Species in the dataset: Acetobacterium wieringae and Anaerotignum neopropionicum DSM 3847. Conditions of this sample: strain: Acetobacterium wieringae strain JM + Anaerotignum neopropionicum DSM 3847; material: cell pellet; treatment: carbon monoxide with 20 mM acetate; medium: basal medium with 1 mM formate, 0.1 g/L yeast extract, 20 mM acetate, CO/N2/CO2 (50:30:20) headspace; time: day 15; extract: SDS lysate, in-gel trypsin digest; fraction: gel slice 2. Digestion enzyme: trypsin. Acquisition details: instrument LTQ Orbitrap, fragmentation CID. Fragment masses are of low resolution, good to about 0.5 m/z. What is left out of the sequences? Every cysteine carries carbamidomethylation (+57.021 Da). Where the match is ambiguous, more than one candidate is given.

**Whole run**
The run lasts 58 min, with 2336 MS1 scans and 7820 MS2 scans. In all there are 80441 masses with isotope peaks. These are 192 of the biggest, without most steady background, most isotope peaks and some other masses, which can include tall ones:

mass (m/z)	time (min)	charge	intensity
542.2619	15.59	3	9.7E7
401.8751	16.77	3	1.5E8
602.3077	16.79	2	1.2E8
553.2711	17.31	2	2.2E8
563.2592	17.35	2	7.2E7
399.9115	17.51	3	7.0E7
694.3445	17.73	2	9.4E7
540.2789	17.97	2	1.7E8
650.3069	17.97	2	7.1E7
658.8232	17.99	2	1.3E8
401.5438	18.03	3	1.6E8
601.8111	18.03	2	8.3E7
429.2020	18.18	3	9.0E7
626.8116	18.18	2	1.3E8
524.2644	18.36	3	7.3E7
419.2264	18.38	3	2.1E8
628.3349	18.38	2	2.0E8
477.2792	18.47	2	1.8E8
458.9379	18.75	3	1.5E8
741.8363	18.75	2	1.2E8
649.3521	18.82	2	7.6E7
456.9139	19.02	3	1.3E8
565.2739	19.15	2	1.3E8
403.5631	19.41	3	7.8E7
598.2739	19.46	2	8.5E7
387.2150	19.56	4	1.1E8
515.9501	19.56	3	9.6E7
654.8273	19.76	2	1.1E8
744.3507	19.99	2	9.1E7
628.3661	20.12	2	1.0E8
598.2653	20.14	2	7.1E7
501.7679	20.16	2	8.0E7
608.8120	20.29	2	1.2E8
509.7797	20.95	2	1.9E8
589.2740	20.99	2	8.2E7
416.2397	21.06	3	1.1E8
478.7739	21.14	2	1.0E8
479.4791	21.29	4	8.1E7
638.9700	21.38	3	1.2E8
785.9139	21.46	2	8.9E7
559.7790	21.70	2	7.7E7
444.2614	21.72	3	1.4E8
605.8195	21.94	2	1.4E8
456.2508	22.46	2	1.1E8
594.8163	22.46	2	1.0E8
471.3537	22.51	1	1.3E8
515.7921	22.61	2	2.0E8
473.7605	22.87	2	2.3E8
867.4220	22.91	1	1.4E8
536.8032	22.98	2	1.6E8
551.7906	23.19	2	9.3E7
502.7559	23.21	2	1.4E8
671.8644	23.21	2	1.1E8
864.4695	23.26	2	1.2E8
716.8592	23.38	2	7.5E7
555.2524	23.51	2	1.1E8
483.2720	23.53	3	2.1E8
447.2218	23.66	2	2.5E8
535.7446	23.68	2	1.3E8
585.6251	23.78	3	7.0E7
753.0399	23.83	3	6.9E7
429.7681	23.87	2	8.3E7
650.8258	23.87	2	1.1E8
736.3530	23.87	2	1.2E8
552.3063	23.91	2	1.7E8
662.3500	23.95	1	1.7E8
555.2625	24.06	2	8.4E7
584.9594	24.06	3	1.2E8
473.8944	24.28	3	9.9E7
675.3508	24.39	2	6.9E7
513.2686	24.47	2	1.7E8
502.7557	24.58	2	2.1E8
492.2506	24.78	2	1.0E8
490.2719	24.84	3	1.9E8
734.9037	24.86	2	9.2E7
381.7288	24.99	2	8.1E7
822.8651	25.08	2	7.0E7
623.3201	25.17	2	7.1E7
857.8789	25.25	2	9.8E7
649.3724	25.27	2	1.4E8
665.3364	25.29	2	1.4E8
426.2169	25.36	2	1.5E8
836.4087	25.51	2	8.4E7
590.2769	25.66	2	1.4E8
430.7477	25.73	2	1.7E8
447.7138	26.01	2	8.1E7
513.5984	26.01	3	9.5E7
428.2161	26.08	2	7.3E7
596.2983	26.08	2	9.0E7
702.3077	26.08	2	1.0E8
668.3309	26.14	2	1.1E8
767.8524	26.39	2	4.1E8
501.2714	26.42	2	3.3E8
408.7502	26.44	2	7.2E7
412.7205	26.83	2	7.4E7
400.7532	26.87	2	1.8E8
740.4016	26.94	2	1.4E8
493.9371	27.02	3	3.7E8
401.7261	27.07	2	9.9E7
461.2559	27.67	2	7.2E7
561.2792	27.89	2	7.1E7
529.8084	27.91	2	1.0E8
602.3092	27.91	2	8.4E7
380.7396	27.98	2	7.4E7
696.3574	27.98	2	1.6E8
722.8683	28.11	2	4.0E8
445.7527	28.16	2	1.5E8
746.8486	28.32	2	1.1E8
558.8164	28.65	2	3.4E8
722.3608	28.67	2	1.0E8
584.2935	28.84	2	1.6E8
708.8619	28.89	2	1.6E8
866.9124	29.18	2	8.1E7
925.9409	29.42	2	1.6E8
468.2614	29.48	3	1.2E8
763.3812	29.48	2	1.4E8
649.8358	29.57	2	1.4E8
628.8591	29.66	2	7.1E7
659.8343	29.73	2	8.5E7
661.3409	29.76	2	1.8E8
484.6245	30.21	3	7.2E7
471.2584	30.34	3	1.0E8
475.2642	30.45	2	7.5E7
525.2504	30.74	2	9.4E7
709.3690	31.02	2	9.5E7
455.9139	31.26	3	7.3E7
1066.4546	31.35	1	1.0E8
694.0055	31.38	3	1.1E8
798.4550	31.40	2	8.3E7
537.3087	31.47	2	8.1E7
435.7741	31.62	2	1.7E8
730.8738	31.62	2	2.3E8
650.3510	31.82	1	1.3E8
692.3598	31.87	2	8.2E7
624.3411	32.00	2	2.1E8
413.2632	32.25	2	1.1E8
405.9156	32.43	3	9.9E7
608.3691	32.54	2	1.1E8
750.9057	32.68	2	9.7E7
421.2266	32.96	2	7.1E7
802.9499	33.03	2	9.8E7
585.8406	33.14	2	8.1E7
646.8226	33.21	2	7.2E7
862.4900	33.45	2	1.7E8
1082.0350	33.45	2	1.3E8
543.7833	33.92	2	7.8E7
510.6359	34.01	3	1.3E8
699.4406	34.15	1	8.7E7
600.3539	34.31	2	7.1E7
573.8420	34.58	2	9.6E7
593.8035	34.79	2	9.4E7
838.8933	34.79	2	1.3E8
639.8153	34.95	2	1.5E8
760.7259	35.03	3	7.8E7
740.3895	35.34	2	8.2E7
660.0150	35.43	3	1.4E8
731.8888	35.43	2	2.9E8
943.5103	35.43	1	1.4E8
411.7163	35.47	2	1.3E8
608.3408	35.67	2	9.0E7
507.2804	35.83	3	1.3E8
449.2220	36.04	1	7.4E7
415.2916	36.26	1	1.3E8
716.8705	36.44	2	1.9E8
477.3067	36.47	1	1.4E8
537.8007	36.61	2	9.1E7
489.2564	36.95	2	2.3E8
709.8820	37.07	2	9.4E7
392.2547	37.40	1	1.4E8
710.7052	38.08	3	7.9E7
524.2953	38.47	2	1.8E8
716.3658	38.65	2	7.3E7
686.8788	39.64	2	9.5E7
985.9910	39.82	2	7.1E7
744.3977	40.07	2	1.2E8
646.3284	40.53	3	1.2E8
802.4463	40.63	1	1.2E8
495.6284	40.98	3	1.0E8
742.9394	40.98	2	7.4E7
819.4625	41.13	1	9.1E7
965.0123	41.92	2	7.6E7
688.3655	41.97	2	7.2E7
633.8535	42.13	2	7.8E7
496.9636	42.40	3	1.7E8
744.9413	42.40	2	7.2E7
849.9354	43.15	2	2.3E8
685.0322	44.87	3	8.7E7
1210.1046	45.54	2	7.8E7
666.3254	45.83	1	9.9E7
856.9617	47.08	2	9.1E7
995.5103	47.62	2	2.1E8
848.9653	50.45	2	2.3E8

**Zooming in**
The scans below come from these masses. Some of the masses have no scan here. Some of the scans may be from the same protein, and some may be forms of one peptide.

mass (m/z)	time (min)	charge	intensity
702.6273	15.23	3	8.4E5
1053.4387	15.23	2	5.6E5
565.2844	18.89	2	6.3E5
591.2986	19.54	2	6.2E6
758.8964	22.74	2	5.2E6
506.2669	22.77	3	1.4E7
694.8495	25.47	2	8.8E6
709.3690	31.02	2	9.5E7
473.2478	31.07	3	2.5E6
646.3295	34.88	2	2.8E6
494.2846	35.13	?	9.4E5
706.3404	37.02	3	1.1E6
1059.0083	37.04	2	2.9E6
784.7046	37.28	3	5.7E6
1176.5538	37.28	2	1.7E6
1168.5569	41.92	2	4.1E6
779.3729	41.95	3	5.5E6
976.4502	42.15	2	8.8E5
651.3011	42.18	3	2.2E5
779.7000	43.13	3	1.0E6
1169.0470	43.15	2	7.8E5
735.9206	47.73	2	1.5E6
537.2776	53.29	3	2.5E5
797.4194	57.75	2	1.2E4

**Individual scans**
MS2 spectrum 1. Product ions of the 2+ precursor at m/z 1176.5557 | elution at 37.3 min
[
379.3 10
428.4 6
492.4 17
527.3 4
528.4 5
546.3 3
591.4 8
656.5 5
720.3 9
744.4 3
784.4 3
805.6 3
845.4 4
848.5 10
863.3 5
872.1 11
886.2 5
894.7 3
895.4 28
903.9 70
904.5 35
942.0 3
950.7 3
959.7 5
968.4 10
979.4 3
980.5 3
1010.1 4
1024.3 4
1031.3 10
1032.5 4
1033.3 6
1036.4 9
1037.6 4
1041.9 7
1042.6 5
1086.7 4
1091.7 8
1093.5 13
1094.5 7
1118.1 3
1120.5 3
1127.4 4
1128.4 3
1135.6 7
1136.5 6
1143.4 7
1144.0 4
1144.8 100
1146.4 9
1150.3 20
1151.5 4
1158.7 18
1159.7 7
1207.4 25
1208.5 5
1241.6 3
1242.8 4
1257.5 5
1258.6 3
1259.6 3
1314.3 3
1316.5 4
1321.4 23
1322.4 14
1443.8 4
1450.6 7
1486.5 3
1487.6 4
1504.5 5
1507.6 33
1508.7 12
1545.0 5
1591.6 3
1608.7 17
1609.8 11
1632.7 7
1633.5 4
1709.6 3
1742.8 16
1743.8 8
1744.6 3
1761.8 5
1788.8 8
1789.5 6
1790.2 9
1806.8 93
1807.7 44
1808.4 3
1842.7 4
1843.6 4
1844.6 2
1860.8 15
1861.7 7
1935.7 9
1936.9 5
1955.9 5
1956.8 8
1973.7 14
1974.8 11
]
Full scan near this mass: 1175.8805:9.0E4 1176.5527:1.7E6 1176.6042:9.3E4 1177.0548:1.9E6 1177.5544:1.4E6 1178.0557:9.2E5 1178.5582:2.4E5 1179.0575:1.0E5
Proposed peptide: IGVFEPTTGENGGGGMQEVLGM[Oxidation]R
Estimated probability: 0.99
Peaks accounted for: {"379.3": "y3", "492.4": "y4", "528.4": "b5-H2O", "546.3": "b5", "591.4": "y5", "720.3": "y6", "744.4": "b7", "845.4": "b8", "848.5": "y7", "903.9": "y18 2+", "968.4": "y19 2+", "979.4": "y8", "1031.3": "b10", "1036.4": "y9", "1037.6": "y9 iso1", "1041.9": "y20 2+", "1093.5": "y10", "1094.5": "y10 iso1", "1127.4": "b11-H2O", "1150.3": "y11", "1151.5": "y11 iso1", "1207.4": "y12", "1208.5": "y12 iso1", "1241.6": "b13-H2O", "1316.5": "b14", "1321.4": "y13", "1322.4": "y13 iso1", "1450.6": "y14", "1486.5": "b16-H2O", "1487.6": "b16-NH3", "1504.5": "b16", "1507.6": "y15", "1508.7": "y15 iso1", "1591.6": "y16-NH3", "1608.7": "y16", "1609.8": "y16 iso1", "1632.7": "b17", "1633.5": "b17 iso1", "1709.6": "y17", "1761.8": "b18", "1788.8": "y18-H2O", "1806.8": "y18", "1807.7": "y18 iso1", "1842.7": "b19-H2O", "1860.8": "b19", "1861.7": "b19 iso1", "1935.7": "y19", "1936.9": "y19 iso1", "1955.9": "b20-H2O", "1956.8": "b20-NH3", "1973.7": "b20", "1974.8": "b20 iso1"}

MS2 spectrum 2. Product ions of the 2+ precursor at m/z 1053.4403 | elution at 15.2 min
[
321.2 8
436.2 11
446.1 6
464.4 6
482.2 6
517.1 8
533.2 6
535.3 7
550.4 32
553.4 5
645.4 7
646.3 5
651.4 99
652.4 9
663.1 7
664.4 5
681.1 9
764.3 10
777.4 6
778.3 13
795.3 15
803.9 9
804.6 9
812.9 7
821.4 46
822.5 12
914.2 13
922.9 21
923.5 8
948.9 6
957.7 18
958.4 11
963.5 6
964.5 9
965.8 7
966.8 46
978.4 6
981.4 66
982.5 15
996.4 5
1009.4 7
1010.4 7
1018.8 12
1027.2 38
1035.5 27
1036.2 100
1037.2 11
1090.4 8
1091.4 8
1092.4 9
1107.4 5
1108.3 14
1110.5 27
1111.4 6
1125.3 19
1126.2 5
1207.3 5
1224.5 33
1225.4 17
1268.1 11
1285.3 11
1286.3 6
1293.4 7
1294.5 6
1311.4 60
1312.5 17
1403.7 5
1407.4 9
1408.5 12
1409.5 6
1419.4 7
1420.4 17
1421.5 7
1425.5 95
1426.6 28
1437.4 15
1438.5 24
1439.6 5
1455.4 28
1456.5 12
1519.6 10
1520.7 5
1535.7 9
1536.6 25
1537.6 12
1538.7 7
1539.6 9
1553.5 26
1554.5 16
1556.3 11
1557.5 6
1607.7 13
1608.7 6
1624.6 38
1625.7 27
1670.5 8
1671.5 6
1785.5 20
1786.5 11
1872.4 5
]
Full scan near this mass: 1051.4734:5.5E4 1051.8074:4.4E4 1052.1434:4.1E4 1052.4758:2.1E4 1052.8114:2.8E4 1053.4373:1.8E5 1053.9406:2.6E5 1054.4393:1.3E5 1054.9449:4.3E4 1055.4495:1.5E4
Proposed peptide: SSSGYAQNSNECGLTNDSSK
Estimated probability: 0.99
Peaks accounted for: {"321.2": "y3", "436.2": "y4", "482.2": "b5", "533.2": "y5-NH3", "535.3": "b6-H2O", "550.4": "y5", "553.4": "b6", "651.4": "y6", "652.4": "y6 iso1", "663.1": "b7-H2O", "681.1": "b7", "764.3": "y7", "778.3": "b8-NH3", "795.3": "b8", "812.9": "y15 2+", "821.4": "y8", "822.5": "y8 iso1", "922.9": "y17 2+", "963.5": "y9-H2O", "966.8": "y18 2+", "978.4": "b10-H2O", "981.4": "y9", "982.5": "y9 iso1", "996.4": "b10", "1092.4": "y10-H2O", "1107.4": "b11-H2O", "1108.3": "b11-NH3", "1110.5": "y10", "1111.4": "y10 iso1", "1125.3": "b11", "1126.2": "b11 iso1", "1207.3": "y11-NH3", "1224.5": "y11", "1225.4": "y11 iso1", "1285.3": "b12", "1286.3": "b12 iso1", "1293.4": "y12-H2O", "1311.4": "y12", "1312.5": "y12 iso1", "1407.4": "y13-H2O", "1408.5": "y13-NH3", "1409.5": "y13-NH3 iso1", "1425.5": "y13", "1426.6": "y13 iso1", "1437.4": "b14-H2O", "1438.5": "b14-NH3", "1439.6": "b14-NH3 iso1", "1455.4": "b14", "1456.5": "b14 iso1", "1536.6": "y14-NH3", "1537.6": "y14-NH3 iso1", "1539.6": "b15-NH3", "1553.5": "y14", "1554.5": "y14 iso1", "1607.7": "y15-NH3", "1608.7": "y15-NH3 iso1", "1624.6": "y15", "1625.7": "y15 iso1", "1670.5": "b16", "1671.5": "b16 iso1", "1785.5": "b17", "1786.5": "b17 iso1"}

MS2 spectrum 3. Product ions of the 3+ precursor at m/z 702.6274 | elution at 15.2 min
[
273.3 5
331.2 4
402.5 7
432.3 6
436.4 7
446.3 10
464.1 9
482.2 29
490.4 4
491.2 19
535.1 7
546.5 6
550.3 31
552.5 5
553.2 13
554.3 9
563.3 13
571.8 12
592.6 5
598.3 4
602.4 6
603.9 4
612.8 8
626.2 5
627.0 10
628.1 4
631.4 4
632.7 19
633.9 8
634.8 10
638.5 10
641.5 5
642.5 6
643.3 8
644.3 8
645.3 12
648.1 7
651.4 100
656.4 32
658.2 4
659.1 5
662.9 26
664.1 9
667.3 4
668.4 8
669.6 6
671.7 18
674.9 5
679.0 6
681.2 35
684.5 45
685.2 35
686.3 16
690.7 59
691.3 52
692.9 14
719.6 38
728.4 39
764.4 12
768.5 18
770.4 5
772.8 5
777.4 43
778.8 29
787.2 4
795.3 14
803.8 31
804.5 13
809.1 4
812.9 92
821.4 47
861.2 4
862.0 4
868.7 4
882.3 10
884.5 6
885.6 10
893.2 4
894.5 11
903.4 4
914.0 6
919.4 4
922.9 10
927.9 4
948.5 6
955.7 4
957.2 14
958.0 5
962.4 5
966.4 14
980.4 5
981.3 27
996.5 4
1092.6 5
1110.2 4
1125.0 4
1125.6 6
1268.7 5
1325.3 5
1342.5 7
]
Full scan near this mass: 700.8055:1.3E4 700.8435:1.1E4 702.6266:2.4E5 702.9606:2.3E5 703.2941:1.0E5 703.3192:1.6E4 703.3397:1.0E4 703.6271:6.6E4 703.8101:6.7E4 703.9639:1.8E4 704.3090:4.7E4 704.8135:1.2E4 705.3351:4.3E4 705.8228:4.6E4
The same neutral mass as scan 2, in a different charge state and at about the same time. Shared peaks include that scan's y5, y6, y7, y8, y9, y15 2+, y17 2+ and y18 2+.
Proposed peptide: SSSGYAQNSNECGLTNDSSK
Estimated probability: 0.99
Peaks accounted for: {"436.4": "y4", "464.1": "b5-H2O", "482.2": "b5", "491.2": "y9 2+", "550.3": "y5", "553.2": "b6", "563.3": "b11 2+", "612.8": "y11 2+", "643.3": "b12 2+", "651.4": "y6", "656.4": "y12 2+", "662.9": "b13-H2O 2+", "671.7": "b13 2+", "681.2": "b7", "719.6": "b14-H2O 2+", "728.4": "b14 2+", "764.4": "y7", "768.5": "y14-H2O 2+", "777.4": "y14 2+", "778.8": "b15 2+", "795.3": "b8", "812.9": "y15 2+", "821.4": "y8", "882.3": "b9", "885.6": "y16-H2O 2+", "894.5": "y16 2+", "922.9": "y17 2+", "966.4": "y18 2+", "980.4": "b19 2+", "981.3": "y9", "996.5": "b10", "1125.6": "b11", "1342.5": "b13"}

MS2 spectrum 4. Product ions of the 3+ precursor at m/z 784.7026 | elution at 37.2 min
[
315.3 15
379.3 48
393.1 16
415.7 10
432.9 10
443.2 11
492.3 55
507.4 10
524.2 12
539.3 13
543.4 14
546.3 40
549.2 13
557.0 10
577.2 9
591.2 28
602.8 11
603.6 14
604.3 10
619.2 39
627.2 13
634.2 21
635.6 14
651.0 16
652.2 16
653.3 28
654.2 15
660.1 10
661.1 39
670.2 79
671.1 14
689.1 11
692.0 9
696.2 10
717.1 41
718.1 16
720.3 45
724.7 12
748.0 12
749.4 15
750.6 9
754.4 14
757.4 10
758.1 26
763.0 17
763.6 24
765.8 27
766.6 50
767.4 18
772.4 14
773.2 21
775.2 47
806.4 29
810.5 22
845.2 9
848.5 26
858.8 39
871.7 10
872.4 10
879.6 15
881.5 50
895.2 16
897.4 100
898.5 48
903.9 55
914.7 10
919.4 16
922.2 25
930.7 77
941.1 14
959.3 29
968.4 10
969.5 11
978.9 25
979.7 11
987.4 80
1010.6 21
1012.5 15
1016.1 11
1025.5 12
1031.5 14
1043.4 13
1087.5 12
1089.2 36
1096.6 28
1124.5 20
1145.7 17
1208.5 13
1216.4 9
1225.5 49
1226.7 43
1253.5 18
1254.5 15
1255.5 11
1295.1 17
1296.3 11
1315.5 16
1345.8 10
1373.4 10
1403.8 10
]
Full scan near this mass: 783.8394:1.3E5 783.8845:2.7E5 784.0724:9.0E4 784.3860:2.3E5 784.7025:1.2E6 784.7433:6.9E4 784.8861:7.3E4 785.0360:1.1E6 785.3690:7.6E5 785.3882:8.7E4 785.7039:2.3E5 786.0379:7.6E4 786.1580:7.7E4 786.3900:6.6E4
Same neutral mass as scan 1, at another charge and at about the same time. Recurring here: that scan's b10, y3, y4, y5, y6, y7, y18 2+ and y19 2+.
Proposed peptide: IGVFEPTTGENGGGGMQEVLGM[Oxidation]R
Estimated probability: 0.99
Peaks accounted for: {"379.3": "y3", "492.3": "y4", "546.3": "b5", "591.2": "y5", "604.3": "y12 2+", "661.1": "y13 2+", "720.3": "y6", "754.4": "y15 2+", "848.5": "y7", "881.5": "b18 2+", "903.9": "y18 2+", "930.7": "b19 2+", "968.4": "y19 2+", "987.4": "b20 2+", "1016.1": "b21 2+", "1031.5": "b10"}

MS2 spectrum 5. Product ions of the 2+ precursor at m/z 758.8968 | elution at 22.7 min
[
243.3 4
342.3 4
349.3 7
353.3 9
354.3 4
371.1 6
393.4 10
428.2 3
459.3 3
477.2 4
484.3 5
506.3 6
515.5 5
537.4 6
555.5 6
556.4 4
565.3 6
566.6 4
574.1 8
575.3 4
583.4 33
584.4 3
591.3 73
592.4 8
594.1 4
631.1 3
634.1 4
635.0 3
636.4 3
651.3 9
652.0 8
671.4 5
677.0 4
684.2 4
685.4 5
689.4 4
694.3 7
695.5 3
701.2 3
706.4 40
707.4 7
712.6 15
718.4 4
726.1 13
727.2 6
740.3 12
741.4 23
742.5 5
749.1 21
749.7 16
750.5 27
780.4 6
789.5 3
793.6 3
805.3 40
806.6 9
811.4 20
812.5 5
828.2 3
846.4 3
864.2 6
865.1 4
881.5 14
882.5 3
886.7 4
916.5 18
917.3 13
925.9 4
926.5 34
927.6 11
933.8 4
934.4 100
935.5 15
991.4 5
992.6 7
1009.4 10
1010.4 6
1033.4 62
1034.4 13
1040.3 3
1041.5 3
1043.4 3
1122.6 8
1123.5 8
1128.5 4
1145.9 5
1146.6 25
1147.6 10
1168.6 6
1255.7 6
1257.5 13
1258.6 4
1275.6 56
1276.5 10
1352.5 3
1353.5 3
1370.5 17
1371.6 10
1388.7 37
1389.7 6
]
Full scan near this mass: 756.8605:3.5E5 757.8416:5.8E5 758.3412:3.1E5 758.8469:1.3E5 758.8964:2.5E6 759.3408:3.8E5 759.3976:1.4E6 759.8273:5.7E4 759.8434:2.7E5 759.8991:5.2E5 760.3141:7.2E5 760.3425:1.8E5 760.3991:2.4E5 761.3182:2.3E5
Proposed peptide: KIELVEVDNQSDK
Estimated probability: 0.99
Peaks accounted for: {"349.3": "y3", "353.3": "b3-H2O", "371.1": "b3", "477.2": "y4", "484.3": "b4", "555.5": "a5", "565.3": "b5-H2O", "583.4": "b5", "584.4": "b5 iso1", "591.3": "y5", "592.4": "y5 iso1", "706.4": "y6", "707.4": "y6 iso1", "712.6": "b6", "749.7": "precursor-H2O 2+", "793.6": "b7-H2O", "805.3": "y7", "811.4": "b7", "812.5": "b7 iso1", "916.5": "y8-H2O", "926.5": "b8", "927.6": "b8 iso1", "934.4": "y8", "935.5": "y8 iso1", "1033.4": "y9", "1034.4": "y9 iso1", "1128.5": "y10-H2O", "1146.6": "y10", "1147.6": "y10 iso1", "1168.6": "b10", "1255.7": "b11", "1257.5": "y11-H2O", "1275.6": "y11", "1276.5": "y11 iso1", "1388.7": "y12", "1389.7": "y12 iso1"}

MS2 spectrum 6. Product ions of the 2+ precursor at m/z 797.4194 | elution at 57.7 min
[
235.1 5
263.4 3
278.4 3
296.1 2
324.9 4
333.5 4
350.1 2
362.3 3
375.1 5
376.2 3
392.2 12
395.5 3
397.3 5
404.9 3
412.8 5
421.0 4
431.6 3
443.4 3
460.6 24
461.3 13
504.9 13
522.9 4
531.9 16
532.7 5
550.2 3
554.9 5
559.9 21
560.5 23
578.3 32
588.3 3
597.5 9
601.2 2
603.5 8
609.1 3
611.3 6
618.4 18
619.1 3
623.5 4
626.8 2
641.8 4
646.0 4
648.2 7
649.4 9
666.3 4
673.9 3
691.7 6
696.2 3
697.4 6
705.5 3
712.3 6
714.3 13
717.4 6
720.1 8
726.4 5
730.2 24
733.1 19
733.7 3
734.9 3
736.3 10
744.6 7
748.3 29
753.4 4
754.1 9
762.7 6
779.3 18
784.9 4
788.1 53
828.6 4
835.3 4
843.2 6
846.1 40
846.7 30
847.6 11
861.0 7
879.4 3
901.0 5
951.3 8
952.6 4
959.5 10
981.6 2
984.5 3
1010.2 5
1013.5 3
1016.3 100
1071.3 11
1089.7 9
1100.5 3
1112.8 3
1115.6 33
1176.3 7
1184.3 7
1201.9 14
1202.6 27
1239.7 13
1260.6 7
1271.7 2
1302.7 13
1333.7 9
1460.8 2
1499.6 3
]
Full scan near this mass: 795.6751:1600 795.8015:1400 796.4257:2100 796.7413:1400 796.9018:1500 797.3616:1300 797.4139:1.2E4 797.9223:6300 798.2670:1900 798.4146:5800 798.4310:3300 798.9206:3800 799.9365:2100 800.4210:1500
Proposed peptide: ESDFVGIIDLLNMK
Estimated probability: 0.99
Peaks accounted for: {"375.1": "y3-NH3", "392.2": "y3", "461.3": "b4-H2O", "550.2": "a5", "578.3": "b5", "618.4": "y5", "730.2": "b7-H2O", "733.1": "y13 2+ or y6", "748.3": "b7", "788.1": "precursor-H2O 2+", "828.6": "y7-H2O", "846.1": "y7", "959.5": "y8", "1016.3": "y9", "1089.7": "b10", "1115.6": "y10", "1202.6": "b11"}

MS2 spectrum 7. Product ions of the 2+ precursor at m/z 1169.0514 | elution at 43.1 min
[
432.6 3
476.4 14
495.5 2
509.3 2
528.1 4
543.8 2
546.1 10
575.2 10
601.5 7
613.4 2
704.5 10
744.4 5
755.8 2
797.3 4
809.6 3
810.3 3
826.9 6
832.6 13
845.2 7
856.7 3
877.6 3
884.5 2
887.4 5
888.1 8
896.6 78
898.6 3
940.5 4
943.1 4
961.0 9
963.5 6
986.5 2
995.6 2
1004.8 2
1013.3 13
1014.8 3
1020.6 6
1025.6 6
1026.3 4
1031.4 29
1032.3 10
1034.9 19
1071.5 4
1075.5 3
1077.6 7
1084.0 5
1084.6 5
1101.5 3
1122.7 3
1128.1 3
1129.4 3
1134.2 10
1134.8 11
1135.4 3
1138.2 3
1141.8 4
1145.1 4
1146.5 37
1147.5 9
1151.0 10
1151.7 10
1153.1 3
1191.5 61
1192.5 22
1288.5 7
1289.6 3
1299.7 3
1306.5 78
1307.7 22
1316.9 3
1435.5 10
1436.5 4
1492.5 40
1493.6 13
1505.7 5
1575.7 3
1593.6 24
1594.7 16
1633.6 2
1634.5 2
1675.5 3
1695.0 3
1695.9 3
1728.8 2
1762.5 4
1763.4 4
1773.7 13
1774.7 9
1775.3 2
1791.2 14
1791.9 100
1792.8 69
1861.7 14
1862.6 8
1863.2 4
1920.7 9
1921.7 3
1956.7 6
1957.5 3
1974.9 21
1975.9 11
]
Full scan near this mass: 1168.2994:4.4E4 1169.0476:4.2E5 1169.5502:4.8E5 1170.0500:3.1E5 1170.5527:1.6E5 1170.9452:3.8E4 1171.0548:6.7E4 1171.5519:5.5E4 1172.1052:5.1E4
Compared with scan 4, this peptide measures about 15.00 Da lighter. The peaks in common include that scan's b5 and b10. Moved by the same mass, divided by the ion's charge: that scan's y18 2+ to 896.6, y19 2+ to 961.0.
Proposed peptide: IGVFEPTTGEN[Deamidated]GGGGMQEVLGMR
Estimated probability: 0.99
Peaks accounted for: {"476.4": "y4", "546.1": "b5", "575.2": "y5", "704.5": "y6", "744.4": "b7", "797.3": "y16 2+", "832.6": "y7", "884.5": "b9-H2O", "896.6": "y18 2+", "961.0": "y19 2+", "963.5": "y8", "1013.3": "b10-H2O", "1020.6": "y9", "1031.4": "b10", "1032.3": "b10 iso1", "1034.9": "y20 2+", "1077.6": "y10", "1084.0": "y21 2+", "1129.4": "b11-NH3", "1134.2": "y11", "1146.5": "b11", "1147.5": "b11 iso1", "1191.5": "y12", "1192.5": "y12 iso1", "1288.5": "y13-H2O", "1299.7": "b14-H2O", "1306.5": "y13", "1307.7": "y13 iso1", "1435.5": "y14", "1436.5": "y14 iso1", "1492.5": "y15", "1493.6": "y15 iso1", "1505.7": "b16", "1575.7": "y16-H2O", "1593.6": "y16", "1594.7": "y16 iso1", "1633.6": "b17", "1634.5": "b17 iso1", "1773.7": "y18-H2O", "1774.7": "y18-H2O iso1", "1791.9": "y18", "1792.8": "y18 iso1", "1861.7": "b19", "1862.6": "b19 iso1", "1920.7": "y19", "1921.7": "y19 iso1", "1974.9": "b20", "1975.9": "b20 iso1"}

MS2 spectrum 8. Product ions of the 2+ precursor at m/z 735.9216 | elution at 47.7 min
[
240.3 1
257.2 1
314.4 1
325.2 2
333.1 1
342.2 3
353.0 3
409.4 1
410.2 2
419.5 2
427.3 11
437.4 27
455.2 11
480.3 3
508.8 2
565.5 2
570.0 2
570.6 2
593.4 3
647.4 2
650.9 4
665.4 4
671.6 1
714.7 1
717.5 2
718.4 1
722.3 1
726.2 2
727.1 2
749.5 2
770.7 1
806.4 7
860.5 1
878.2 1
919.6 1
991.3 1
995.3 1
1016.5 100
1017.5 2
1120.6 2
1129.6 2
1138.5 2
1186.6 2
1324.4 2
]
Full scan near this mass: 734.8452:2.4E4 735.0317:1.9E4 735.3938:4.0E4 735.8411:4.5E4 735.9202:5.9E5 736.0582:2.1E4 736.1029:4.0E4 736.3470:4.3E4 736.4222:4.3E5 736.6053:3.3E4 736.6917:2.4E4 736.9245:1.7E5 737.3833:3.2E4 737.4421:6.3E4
Proposed peptide: GLGGGLPIGGVLFGEK
Estimated probability: 0.99
Peaks accounted for: {"342.2": "b5", "427.3": "a6", "437.4": "b6-H2O", "455.2": "b6", "480.3": "y4", "508.8": "y10 2+", "593.4": "y5", "650.9": "y14 2+", "665.4": "b8", "727.1": "precursor-H2O 2+", "806.4": "y8", "1016.5": "y10", "1017.5": "y10 iso1"}

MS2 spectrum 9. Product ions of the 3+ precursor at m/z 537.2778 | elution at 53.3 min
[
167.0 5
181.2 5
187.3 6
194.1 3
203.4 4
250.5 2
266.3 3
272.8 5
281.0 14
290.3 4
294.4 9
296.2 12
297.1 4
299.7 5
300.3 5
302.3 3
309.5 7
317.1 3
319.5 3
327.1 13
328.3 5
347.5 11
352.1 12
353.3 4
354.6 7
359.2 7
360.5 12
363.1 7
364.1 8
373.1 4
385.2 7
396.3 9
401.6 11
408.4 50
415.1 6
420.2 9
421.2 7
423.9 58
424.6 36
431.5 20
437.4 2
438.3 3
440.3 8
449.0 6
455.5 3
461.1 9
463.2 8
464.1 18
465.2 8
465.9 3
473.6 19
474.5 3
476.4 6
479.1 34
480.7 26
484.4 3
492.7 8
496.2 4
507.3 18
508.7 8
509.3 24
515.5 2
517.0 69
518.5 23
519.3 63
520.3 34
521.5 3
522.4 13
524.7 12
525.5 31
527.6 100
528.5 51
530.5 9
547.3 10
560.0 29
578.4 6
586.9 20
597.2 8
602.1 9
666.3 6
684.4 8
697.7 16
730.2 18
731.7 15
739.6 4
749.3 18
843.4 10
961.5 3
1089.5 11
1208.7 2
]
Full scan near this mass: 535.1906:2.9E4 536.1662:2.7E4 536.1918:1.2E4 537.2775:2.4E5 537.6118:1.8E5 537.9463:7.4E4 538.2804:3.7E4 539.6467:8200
Compared with scan 6, this peptide measures about 15.99 Da heavier. Shared peaks include scan 6's b5 and b10. Shifted by that mass: that scan's y3 to 408.4.
Proposed peptide: ESDFVGIIDLLNM[Oxidation]K
Estimated probability: 0.95
Peaks accounted for: {"408.4": "y3", "431.5": "b8 2+ or y7 2+", "461.1": "b4-H2O", "479.1": "b4", "517.0": "y9 2+", "578.4": "b5", "602.1": "b11 2+", "697.7": "y12 2+", "730.2": "b7-H2O", "749.3": "y6", "843.4": "b8-H2O", "1089.5": "b10"}

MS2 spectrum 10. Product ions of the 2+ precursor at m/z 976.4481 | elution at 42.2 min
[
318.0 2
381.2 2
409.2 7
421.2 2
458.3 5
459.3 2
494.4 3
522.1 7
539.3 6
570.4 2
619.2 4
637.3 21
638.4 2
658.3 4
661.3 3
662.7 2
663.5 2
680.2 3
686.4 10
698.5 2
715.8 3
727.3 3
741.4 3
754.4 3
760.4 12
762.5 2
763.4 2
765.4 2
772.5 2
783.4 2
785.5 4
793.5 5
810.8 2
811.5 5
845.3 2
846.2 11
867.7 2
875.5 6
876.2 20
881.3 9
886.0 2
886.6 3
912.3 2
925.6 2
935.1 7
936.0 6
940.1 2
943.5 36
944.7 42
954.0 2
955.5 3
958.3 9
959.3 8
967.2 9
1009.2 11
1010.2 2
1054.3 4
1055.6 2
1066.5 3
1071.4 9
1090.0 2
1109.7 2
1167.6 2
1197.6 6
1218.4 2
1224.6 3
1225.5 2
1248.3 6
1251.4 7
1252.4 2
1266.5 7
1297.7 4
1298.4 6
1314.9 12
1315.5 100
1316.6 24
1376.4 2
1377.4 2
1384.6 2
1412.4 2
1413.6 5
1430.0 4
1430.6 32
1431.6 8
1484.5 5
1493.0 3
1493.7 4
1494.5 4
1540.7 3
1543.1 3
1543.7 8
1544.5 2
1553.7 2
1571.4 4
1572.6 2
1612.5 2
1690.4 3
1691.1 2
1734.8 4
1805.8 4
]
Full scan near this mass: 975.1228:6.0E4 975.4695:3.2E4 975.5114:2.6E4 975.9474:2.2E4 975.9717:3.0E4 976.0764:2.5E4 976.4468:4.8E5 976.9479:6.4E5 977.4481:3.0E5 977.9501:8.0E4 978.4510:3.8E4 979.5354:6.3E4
Proposed peptide: TCFLDPFQGTVM[Oxidation]ASYAK
Estimated probability: 0.99
Peaks accounted for: {"409.2": "b3", "539.3": "y5", "619.2": "b5-H2O", "637.3": "b5", "638.4": "b5 iso1", "658.3": "y12 2+", "686.4": "y6", "715.8": "y13 2+", "772.5": "y14 2+", "785.5": "y7", "846.2": "y15 2+", "881.3": "b7", "943.5": "y9", "967.2": "precursor-H2O 2+", "1009.2": "b8", "1010.2": "b8 iso1", "1054.3": "y10-NH3", "1066.5": "b9", "1071.4": "y10", "1167.6": "b10", "1218.4": "y11", "1266.5": "b11", "1315.5": "y12", "1316.6": "y12 iso1", "1430.6": "y13", "1431.6": "y13 iso1", "1484.5": "b13", "1543.7": "y14", "1553.7": "b14-H2O", "1734.8": "b15", "1805.8": "b16"}

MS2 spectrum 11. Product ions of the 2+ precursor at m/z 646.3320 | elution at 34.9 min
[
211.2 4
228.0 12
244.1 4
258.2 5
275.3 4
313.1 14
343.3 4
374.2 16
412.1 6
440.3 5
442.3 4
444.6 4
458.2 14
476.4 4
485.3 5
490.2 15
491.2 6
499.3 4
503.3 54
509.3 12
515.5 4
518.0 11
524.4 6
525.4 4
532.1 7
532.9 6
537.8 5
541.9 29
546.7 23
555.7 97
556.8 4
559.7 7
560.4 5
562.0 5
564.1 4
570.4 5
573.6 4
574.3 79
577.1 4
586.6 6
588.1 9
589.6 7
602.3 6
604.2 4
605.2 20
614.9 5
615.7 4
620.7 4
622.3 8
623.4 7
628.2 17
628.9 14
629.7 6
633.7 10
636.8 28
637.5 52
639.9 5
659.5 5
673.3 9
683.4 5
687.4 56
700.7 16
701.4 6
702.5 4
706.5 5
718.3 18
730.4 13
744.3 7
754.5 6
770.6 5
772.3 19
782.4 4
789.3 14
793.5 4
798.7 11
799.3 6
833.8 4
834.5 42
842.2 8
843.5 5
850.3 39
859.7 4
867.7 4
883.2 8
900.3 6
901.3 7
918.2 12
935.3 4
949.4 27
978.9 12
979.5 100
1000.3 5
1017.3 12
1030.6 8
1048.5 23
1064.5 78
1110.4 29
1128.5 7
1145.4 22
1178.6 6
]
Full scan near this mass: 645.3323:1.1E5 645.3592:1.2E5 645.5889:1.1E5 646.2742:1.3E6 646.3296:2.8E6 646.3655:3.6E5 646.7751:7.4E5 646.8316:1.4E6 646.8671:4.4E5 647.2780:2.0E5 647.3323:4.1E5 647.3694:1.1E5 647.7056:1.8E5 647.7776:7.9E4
Proposed peptide: LNDDFLAEVQK
Estimated probability: 0.99
Peaks accounted for: {"211.2": "b2-NH3", "228.0": "b2", "275.3": "y2", "343.3": "b3", "374.2": "y3", "458.2": "b4", "485.3": "y4-H2O", "503.3": "y4", "574.3": "y5", "588.1": "b5-NH3", "605.2": "b5", "637.5": "precursor-H2O 2+", "687.4": "y6", "718.3": "b6", "772.3": "b7-NH3", "789.3": "b7", "834.5": "y7", "901.3": "b8-NH3", "918.2": "b8", "949.4": "y8", "1017.3": "b9", "1064.5": "y9", "1128.5": "b10-NH3", "1145.4": "b10", "1178.6": "y10"}

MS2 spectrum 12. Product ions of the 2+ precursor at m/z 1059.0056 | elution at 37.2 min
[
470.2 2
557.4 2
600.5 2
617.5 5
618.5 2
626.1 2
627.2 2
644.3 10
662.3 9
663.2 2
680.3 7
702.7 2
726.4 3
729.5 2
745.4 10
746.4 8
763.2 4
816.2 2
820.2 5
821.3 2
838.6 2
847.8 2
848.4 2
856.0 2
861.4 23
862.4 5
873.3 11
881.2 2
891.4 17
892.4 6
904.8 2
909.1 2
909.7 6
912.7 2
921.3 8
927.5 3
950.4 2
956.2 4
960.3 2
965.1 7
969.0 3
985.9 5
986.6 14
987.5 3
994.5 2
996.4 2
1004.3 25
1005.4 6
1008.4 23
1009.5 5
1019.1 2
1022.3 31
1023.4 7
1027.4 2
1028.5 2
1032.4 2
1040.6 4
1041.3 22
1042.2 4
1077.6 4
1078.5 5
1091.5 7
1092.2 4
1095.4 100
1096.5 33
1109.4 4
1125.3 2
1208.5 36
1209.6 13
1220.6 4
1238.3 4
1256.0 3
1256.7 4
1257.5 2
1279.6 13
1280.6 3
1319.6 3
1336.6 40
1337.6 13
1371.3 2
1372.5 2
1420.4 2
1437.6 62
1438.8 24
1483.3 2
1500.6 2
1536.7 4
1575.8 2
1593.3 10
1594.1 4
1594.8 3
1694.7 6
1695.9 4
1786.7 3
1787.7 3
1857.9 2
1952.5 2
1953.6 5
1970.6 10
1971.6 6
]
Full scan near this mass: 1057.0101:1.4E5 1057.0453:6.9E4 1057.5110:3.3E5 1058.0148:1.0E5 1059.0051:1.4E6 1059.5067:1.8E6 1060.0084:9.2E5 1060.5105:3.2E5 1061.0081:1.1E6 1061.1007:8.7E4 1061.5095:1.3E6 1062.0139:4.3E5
Proposed peptide: TSSFTGVTGAISFDENGDAIK
Estimated probability: 0.99
Peaks accounted for: {"662.3": "b7-H2O", "663.2": "b7-H2O iso1", "680.3": "b7", "763.2": "b8-H2O", "820.2": "b9-H2O", "821.3": "b9-H2O iso1", "861.4": "y8", "862.4": "y8 iso1", "891.4": "b10-H2O", "892.4": "b10-H2O iso1", "921.3": "y18 2+", "965.1": "y19 2+", "1004.3": "b11-H2O", "1005.4": "b11-H2O iso1", "1008.4": "y9", "1009.5": "y9 iso1", "1022.3": "b11", "1023.4": "b11 iso1", "1078.5": "y10-NH3", "1091.5": "b12-H2O", "1095.4": "y10", "1096.5": "y10 iso1", "1109.4": "b12", "1208.5": "y11", "1209.6": "y11 iso1", "1279.6": "y12", "1280.6": "y12 iso1", "1319.6": "y13-NH3", "1336.6": "y13", "1337.6": "y13 iso1", "1437.6": "y14", "1438.8": "y14 iso1", "1500.6": "b15", "1536.7": "y15", "1575.8": "y16-H2O", "1694.7": "y17", "1695.9": "y17 iso1", "1786.7": "b18", "1787.7": "b18 iso1", "1857.9": "b19", "1970.6": "b20", "1971.6": "b20 iso1"}

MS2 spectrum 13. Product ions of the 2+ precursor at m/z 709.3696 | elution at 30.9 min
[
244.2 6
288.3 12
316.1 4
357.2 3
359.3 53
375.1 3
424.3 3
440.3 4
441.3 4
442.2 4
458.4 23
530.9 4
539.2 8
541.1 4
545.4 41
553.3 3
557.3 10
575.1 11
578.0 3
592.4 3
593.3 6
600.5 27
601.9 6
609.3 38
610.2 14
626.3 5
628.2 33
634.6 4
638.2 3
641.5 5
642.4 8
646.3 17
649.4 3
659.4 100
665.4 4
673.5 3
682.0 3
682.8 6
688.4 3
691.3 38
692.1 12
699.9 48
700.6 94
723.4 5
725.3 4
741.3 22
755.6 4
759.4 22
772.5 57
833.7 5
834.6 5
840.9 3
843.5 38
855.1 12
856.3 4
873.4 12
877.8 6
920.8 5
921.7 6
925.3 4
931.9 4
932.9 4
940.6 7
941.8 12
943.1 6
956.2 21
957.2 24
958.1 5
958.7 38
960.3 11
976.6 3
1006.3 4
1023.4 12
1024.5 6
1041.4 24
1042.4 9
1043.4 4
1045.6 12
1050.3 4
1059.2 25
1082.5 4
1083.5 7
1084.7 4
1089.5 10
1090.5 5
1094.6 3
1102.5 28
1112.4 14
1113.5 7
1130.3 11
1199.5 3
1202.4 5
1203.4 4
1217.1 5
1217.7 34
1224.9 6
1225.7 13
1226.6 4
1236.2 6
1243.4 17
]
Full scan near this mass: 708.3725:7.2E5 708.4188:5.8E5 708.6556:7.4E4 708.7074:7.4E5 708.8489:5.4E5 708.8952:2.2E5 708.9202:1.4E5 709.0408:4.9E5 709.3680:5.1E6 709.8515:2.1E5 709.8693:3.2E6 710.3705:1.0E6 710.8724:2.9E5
Proposed peptide: SLDGSDALNSVALR
Estimated probability: 0.99
Peaks accounted for: {"288.3": "y2", "316.1": "b3", "359.3": "y3", "440.3": "y4-H2O", "441.3": "y4-NH3", "458.4": "y4", "545.4": "y5", "557.3": "b6-H2O", "600.5": "y12-H2O 2+", "609.3": "y12 2+", "628.2": "b7-H2O", "641.5": "y6-H2O", "642.4": "y6-NH3", "646.3": "b7", "659.4": "y6", "700.6": "precursor-H2O 2+", "741.3": "b8-H2O", "759.4": "b8", "772.5": "y7", "843.5": "y8", "873.4": "b9", "940.6": "y9-H2O", "958.7": "y9", "960.3": "b10", "1045.6": "y10", "1102.5": "y11", "1217.7": "y12", "1225.7": "b13-H2O"}

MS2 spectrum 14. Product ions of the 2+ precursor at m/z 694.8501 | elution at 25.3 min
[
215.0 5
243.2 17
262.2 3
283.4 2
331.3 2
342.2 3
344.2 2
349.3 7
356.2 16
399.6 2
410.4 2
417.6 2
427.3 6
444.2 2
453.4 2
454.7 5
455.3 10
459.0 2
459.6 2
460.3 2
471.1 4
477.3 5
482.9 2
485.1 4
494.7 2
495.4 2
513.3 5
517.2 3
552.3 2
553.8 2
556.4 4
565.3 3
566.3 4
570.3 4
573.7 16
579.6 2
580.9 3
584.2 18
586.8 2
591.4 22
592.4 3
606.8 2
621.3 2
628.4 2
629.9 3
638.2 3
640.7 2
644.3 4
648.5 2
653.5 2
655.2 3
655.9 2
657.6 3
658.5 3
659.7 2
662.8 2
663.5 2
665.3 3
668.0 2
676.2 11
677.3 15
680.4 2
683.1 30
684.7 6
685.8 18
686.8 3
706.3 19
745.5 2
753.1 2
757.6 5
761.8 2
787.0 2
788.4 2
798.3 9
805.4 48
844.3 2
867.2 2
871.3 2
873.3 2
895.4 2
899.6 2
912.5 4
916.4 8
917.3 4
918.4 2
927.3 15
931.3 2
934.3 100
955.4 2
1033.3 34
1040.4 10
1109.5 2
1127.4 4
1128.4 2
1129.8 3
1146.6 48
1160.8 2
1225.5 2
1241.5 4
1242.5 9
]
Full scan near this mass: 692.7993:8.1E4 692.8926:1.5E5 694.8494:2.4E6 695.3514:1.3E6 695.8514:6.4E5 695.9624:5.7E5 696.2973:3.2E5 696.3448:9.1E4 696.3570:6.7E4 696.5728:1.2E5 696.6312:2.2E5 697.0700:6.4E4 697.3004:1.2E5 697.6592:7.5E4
Relative to scan 5, the neutral mass is about 128.09 Da lighter. Shared peaks include scan 5's y3, y4, y5, y6, y7, y8, y9 and y10. Moved by the same mass: scan 5's b3 to 243.2 (b2 here), b4 to 356.2 (b3 here), b5 to 455.3 (b4 here), b6 to 584.2 (b5 here), b8 to 798.3 (b7 here).
Proposed peptide: IELVEVDNQSDK
Estimated probability: 0.99
Peaks accounted for: {"215.0": "a2", "243.2": "b2", "262.2": "y2", "349.3": "y3", "356.2": "b3", "427.3": "a4", "455.3": "b4", "477.3": "y4", "556.4": "a5", "566.3": "b5-H2O", "573.7": "y10 2+", "584.2": "b5", "591.4": "y5", "592.4": "y5 iso1", "665.3": "b6-H2O", "685.8": "precursor-H2O 2+", "706.3": "y6", "798.3": "b7", "805.4": "y7", "912.5": "b8", "916.4": "y8-H2O", "934.3": "y8", "1033.3": "y9", "1040.4": "b9", "1127.4": "b10", "1146.6": "y10", "1242.5": "b11"}

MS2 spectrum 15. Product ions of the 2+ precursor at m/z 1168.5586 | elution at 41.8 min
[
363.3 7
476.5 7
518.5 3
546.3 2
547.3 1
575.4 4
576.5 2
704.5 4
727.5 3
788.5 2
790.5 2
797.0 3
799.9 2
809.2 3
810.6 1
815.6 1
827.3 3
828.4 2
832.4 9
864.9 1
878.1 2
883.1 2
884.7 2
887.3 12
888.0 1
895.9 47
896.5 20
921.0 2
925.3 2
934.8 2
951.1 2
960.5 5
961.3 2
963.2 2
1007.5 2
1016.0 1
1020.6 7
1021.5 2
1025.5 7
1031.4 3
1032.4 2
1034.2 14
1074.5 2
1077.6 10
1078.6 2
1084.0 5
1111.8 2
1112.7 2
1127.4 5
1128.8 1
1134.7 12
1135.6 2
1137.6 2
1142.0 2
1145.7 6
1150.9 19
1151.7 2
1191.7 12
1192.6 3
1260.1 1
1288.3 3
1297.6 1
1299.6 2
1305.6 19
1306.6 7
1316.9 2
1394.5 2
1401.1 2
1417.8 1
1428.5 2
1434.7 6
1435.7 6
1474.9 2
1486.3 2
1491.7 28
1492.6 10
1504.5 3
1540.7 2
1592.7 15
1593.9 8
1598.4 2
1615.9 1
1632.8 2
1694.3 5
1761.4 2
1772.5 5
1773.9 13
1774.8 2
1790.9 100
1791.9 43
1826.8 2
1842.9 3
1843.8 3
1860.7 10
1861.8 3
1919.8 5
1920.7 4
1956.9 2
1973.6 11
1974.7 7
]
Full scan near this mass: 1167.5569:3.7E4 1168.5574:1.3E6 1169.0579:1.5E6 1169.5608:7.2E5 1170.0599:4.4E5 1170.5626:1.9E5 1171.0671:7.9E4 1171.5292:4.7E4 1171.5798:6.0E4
Relative to scan 7, this peptide measures about 0.99 Da lighter. Recurring here: that scan's y5, y6, y7, y9, y10, y11, y12 and y16 2+.
Proposed peptide: IGVFEPTTGENGGGGMQEVLGMR
Estimated probability: 0.99
Peaks accounted for: {"363.3": "y3", "476.5": "y4", "518.5": "a5", "575.4": "y5", "704.5": "y6", "797.0": "y16 2+", "827.3": "b8-H2O", "828.4": "b8-H2O iso1", "832.4": "y7", "895.9": "y18 2+", "960.5": "y19 2+", "1020.6": "y9", "1021.5": "y9 iso1", "1031.4": "b10", "1032.4": "b10 iso1", "1034.2": "y20 2+", "1077.6": "y10", "1078.6": "y10 iso1", "1134.7": "y11", "1135.6": "y11 iso1", "1145.7": "b11", "1191.7": "y12", "1192.6": "y12 iso1", "1299.6": "b14-NH3", "1305.6": "y13", "1306.6": "y13 iso1", "1316.9": "b14", "1434.7": "y14", "1435.7": "y14 iso1", "1491.7": "y15", "1492.6": "y15 iso1", "1504.5": "b16", "1592.7": "y16", "1593.9": "y16 iso1", "1773.9": "y18-NH3", "1774.8": "y18-NH3 iso1", "1790.9": "y18", "1791.9": "y18 iso1", "1842.9": "b19-H2O", "1860.7": "b19", "1861.8": "b19 iso1", "1919.8": "y19", "1920.7": "y19 iso1"}

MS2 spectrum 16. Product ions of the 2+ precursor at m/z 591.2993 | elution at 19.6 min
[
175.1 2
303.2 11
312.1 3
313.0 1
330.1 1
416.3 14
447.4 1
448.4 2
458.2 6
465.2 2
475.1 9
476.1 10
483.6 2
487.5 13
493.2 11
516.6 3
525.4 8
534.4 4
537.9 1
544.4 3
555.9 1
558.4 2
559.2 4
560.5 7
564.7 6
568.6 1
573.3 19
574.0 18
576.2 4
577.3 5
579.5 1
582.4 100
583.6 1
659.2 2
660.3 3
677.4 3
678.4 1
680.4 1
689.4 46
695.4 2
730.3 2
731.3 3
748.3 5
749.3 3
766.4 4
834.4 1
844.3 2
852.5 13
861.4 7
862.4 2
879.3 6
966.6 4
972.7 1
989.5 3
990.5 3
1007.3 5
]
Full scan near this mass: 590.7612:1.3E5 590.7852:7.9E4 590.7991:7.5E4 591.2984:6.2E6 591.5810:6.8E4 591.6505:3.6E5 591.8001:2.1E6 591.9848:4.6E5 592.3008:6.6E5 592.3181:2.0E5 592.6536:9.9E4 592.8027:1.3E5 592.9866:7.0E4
Proposed peptide: GGTNYTTALQR
Estimated probability: 0.99
Peaks accounted for: {"175.1": "y1", "303.2": "y2", "312.1": "b4-H2O", "416.3": "y3", "475.1": "b5-H2O or y8-H2O 2+", "476.1": "b5-NH3", "487.5": "y4", "493.2": "b5", "525.4": "y9-H2O 2+", "534.4": "y9 2+", "576.2": "b6-H2O", "577.3": "b6-NH3", "582.4": "precursor-H2O 2+", "677.4": "b7-H2O", "678.4": "b7-H2O iso1", "689.4": "y6", "748.3": "b8-H2O", "766.4": "b8", "852.5": "y7", "861.4": "b9-H2O", "879.3": "b9", "966.6": "y8", "989.5": "b10-H2O"}

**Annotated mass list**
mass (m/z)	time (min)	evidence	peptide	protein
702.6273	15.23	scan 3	SSSGYAQNSNECGLTNDSSK	Cellulosome-anchoring protein (A0A136WF80)
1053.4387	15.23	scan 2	SSSGYAQNSNECGLTNDSSK	Cellulosome-anchoring protein (A0A136WF80)
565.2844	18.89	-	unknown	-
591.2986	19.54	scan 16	GGTNYTTALQR	Cellulosome-anchoring protein (A0A136WF80)
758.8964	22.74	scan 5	KIELVEVDNQSDK	Leucine-, isoleucine-, valine-, threonine-, and alanine-binding protein (A0A136WHP6)
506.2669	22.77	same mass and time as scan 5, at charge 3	KIELVEVDNQSDK	Leucine-, isoleucine-, valine-, threonine-, and alanine-binding protein (A0A136WHP6)
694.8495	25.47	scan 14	IELVEVDNQSDK	Leucine-, isoleucine-, valine-, threonine-, and alanine-binding protein (A0A136WHP6)
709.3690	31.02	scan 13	SLDGSDALNSVALR	Leucine-, isoleucine-, valine-, threonine-, and alanine-binding protein (A0A136WHP6)
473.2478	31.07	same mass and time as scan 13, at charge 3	SLDGSDALNSVALR	Leucine-, isoleucine-, valine-, threonine-, and alanine-binding protein (A0A136WHP6)
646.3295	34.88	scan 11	LNDDFLAEVQK	argD
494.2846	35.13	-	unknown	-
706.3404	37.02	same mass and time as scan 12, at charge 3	TSSFTGVTGAISFDENGDAIK	Leucine-, isoleucine-, valine-, threonine-, and alanine-binding protein (A0A136WHP6)
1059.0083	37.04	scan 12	TSSFTGVTGAISFDENGDAIK	Leucine-, isoleucine-, valine-, threonine-, and alanine-binding protein (A0A136WHP6)
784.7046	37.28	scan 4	IGVFEPTTGENGGGGMQEVLGM[Oxidation]R	Leucine-, isoleucine-, valine-, threonine-, and alanine-binding protein (A0A136WHP6)
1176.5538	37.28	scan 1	IGVFEPTTGENGGGGMQEVLGM[Oxidation]R	Leucine-, isoleucine-, valine-, threonine-, and alanine-binding protein (A0A136WHP6)
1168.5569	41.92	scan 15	IGVFEPTTGENGGGGMQEVLGMR	Leucine-, isoleucine-, valine-, threonine-, and alanine-binding protein (A0A136WHP6)
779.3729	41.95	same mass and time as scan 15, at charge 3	IGVFEPTTGENGGGGMQEVLGMR	Leucine-, isoleucine-, valine-, threonine-, and alanine-binding protein (A0A136WHP6)
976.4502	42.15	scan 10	TCFLDPFQGTVM[Oxidation]ASYAK	Leucine-, isoleucine-, valine-, threonine-, and alanine-binding protein (A0A136WHP6)
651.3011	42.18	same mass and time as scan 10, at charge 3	TCFLDPFQGTVM[Oxidation]ASYAK	Leucine-, isoleucine-, valine-, threonine-, and alanine-binding protein (A0A136WHP6)
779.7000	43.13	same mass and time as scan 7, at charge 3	IGVFEPTTGEN[Deamidated]GGGGMQEVLGMR	Leucine-, isoleucine-, valine-, threonine-, and alanine-binding protein (A0A136WHP6)
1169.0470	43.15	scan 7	IGVFEPTTGEN[Deamidated]GGGGMQEVLGMR	Leucine-, isoleucine-, valine-, threonine-, and alanine-binding protein (A0A136WHP6)
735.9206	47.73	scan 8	GLGGGLPIGGVLFGEK	argD
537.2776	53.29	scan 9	ESDFVGIIDLLNM[Oxidation]K	Elongation factor G (A0A1F2PEN7)
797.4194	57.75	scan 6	ESDFVGIIDLLNMK	Elongation factor G (A0A1F2PEN7)

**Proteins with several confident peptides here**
- Scans 1, 4, 5, 7, 10, 12, 13, 14 and 15: 6 peptides of Leucine-, isoleucine-, valine-, threonine-, and alanine-binding protein (braC_1, A0A136WHP6, Anaerotignum neopropionicum). These scans cover residues 52-74, 91-103, 164-180, 354-367 and 372-392 of its 414 residues.
- Scans 2, 3 and 16: 2 peptides of Cellulosome-anchoring protein (ancA_4, A0A136WF80, Anaerotignum neopropionicum). These scans cover residues 186-205 and 216-226 of its 1817 residues.
- Scans 8 and 11: 2 peptides of Acetylornithine aminotransferase (argD, A0A136WHW8, Anaerotignum neopropionicum). These scans cover residues 253-268 and 299-309 of its 390 residues.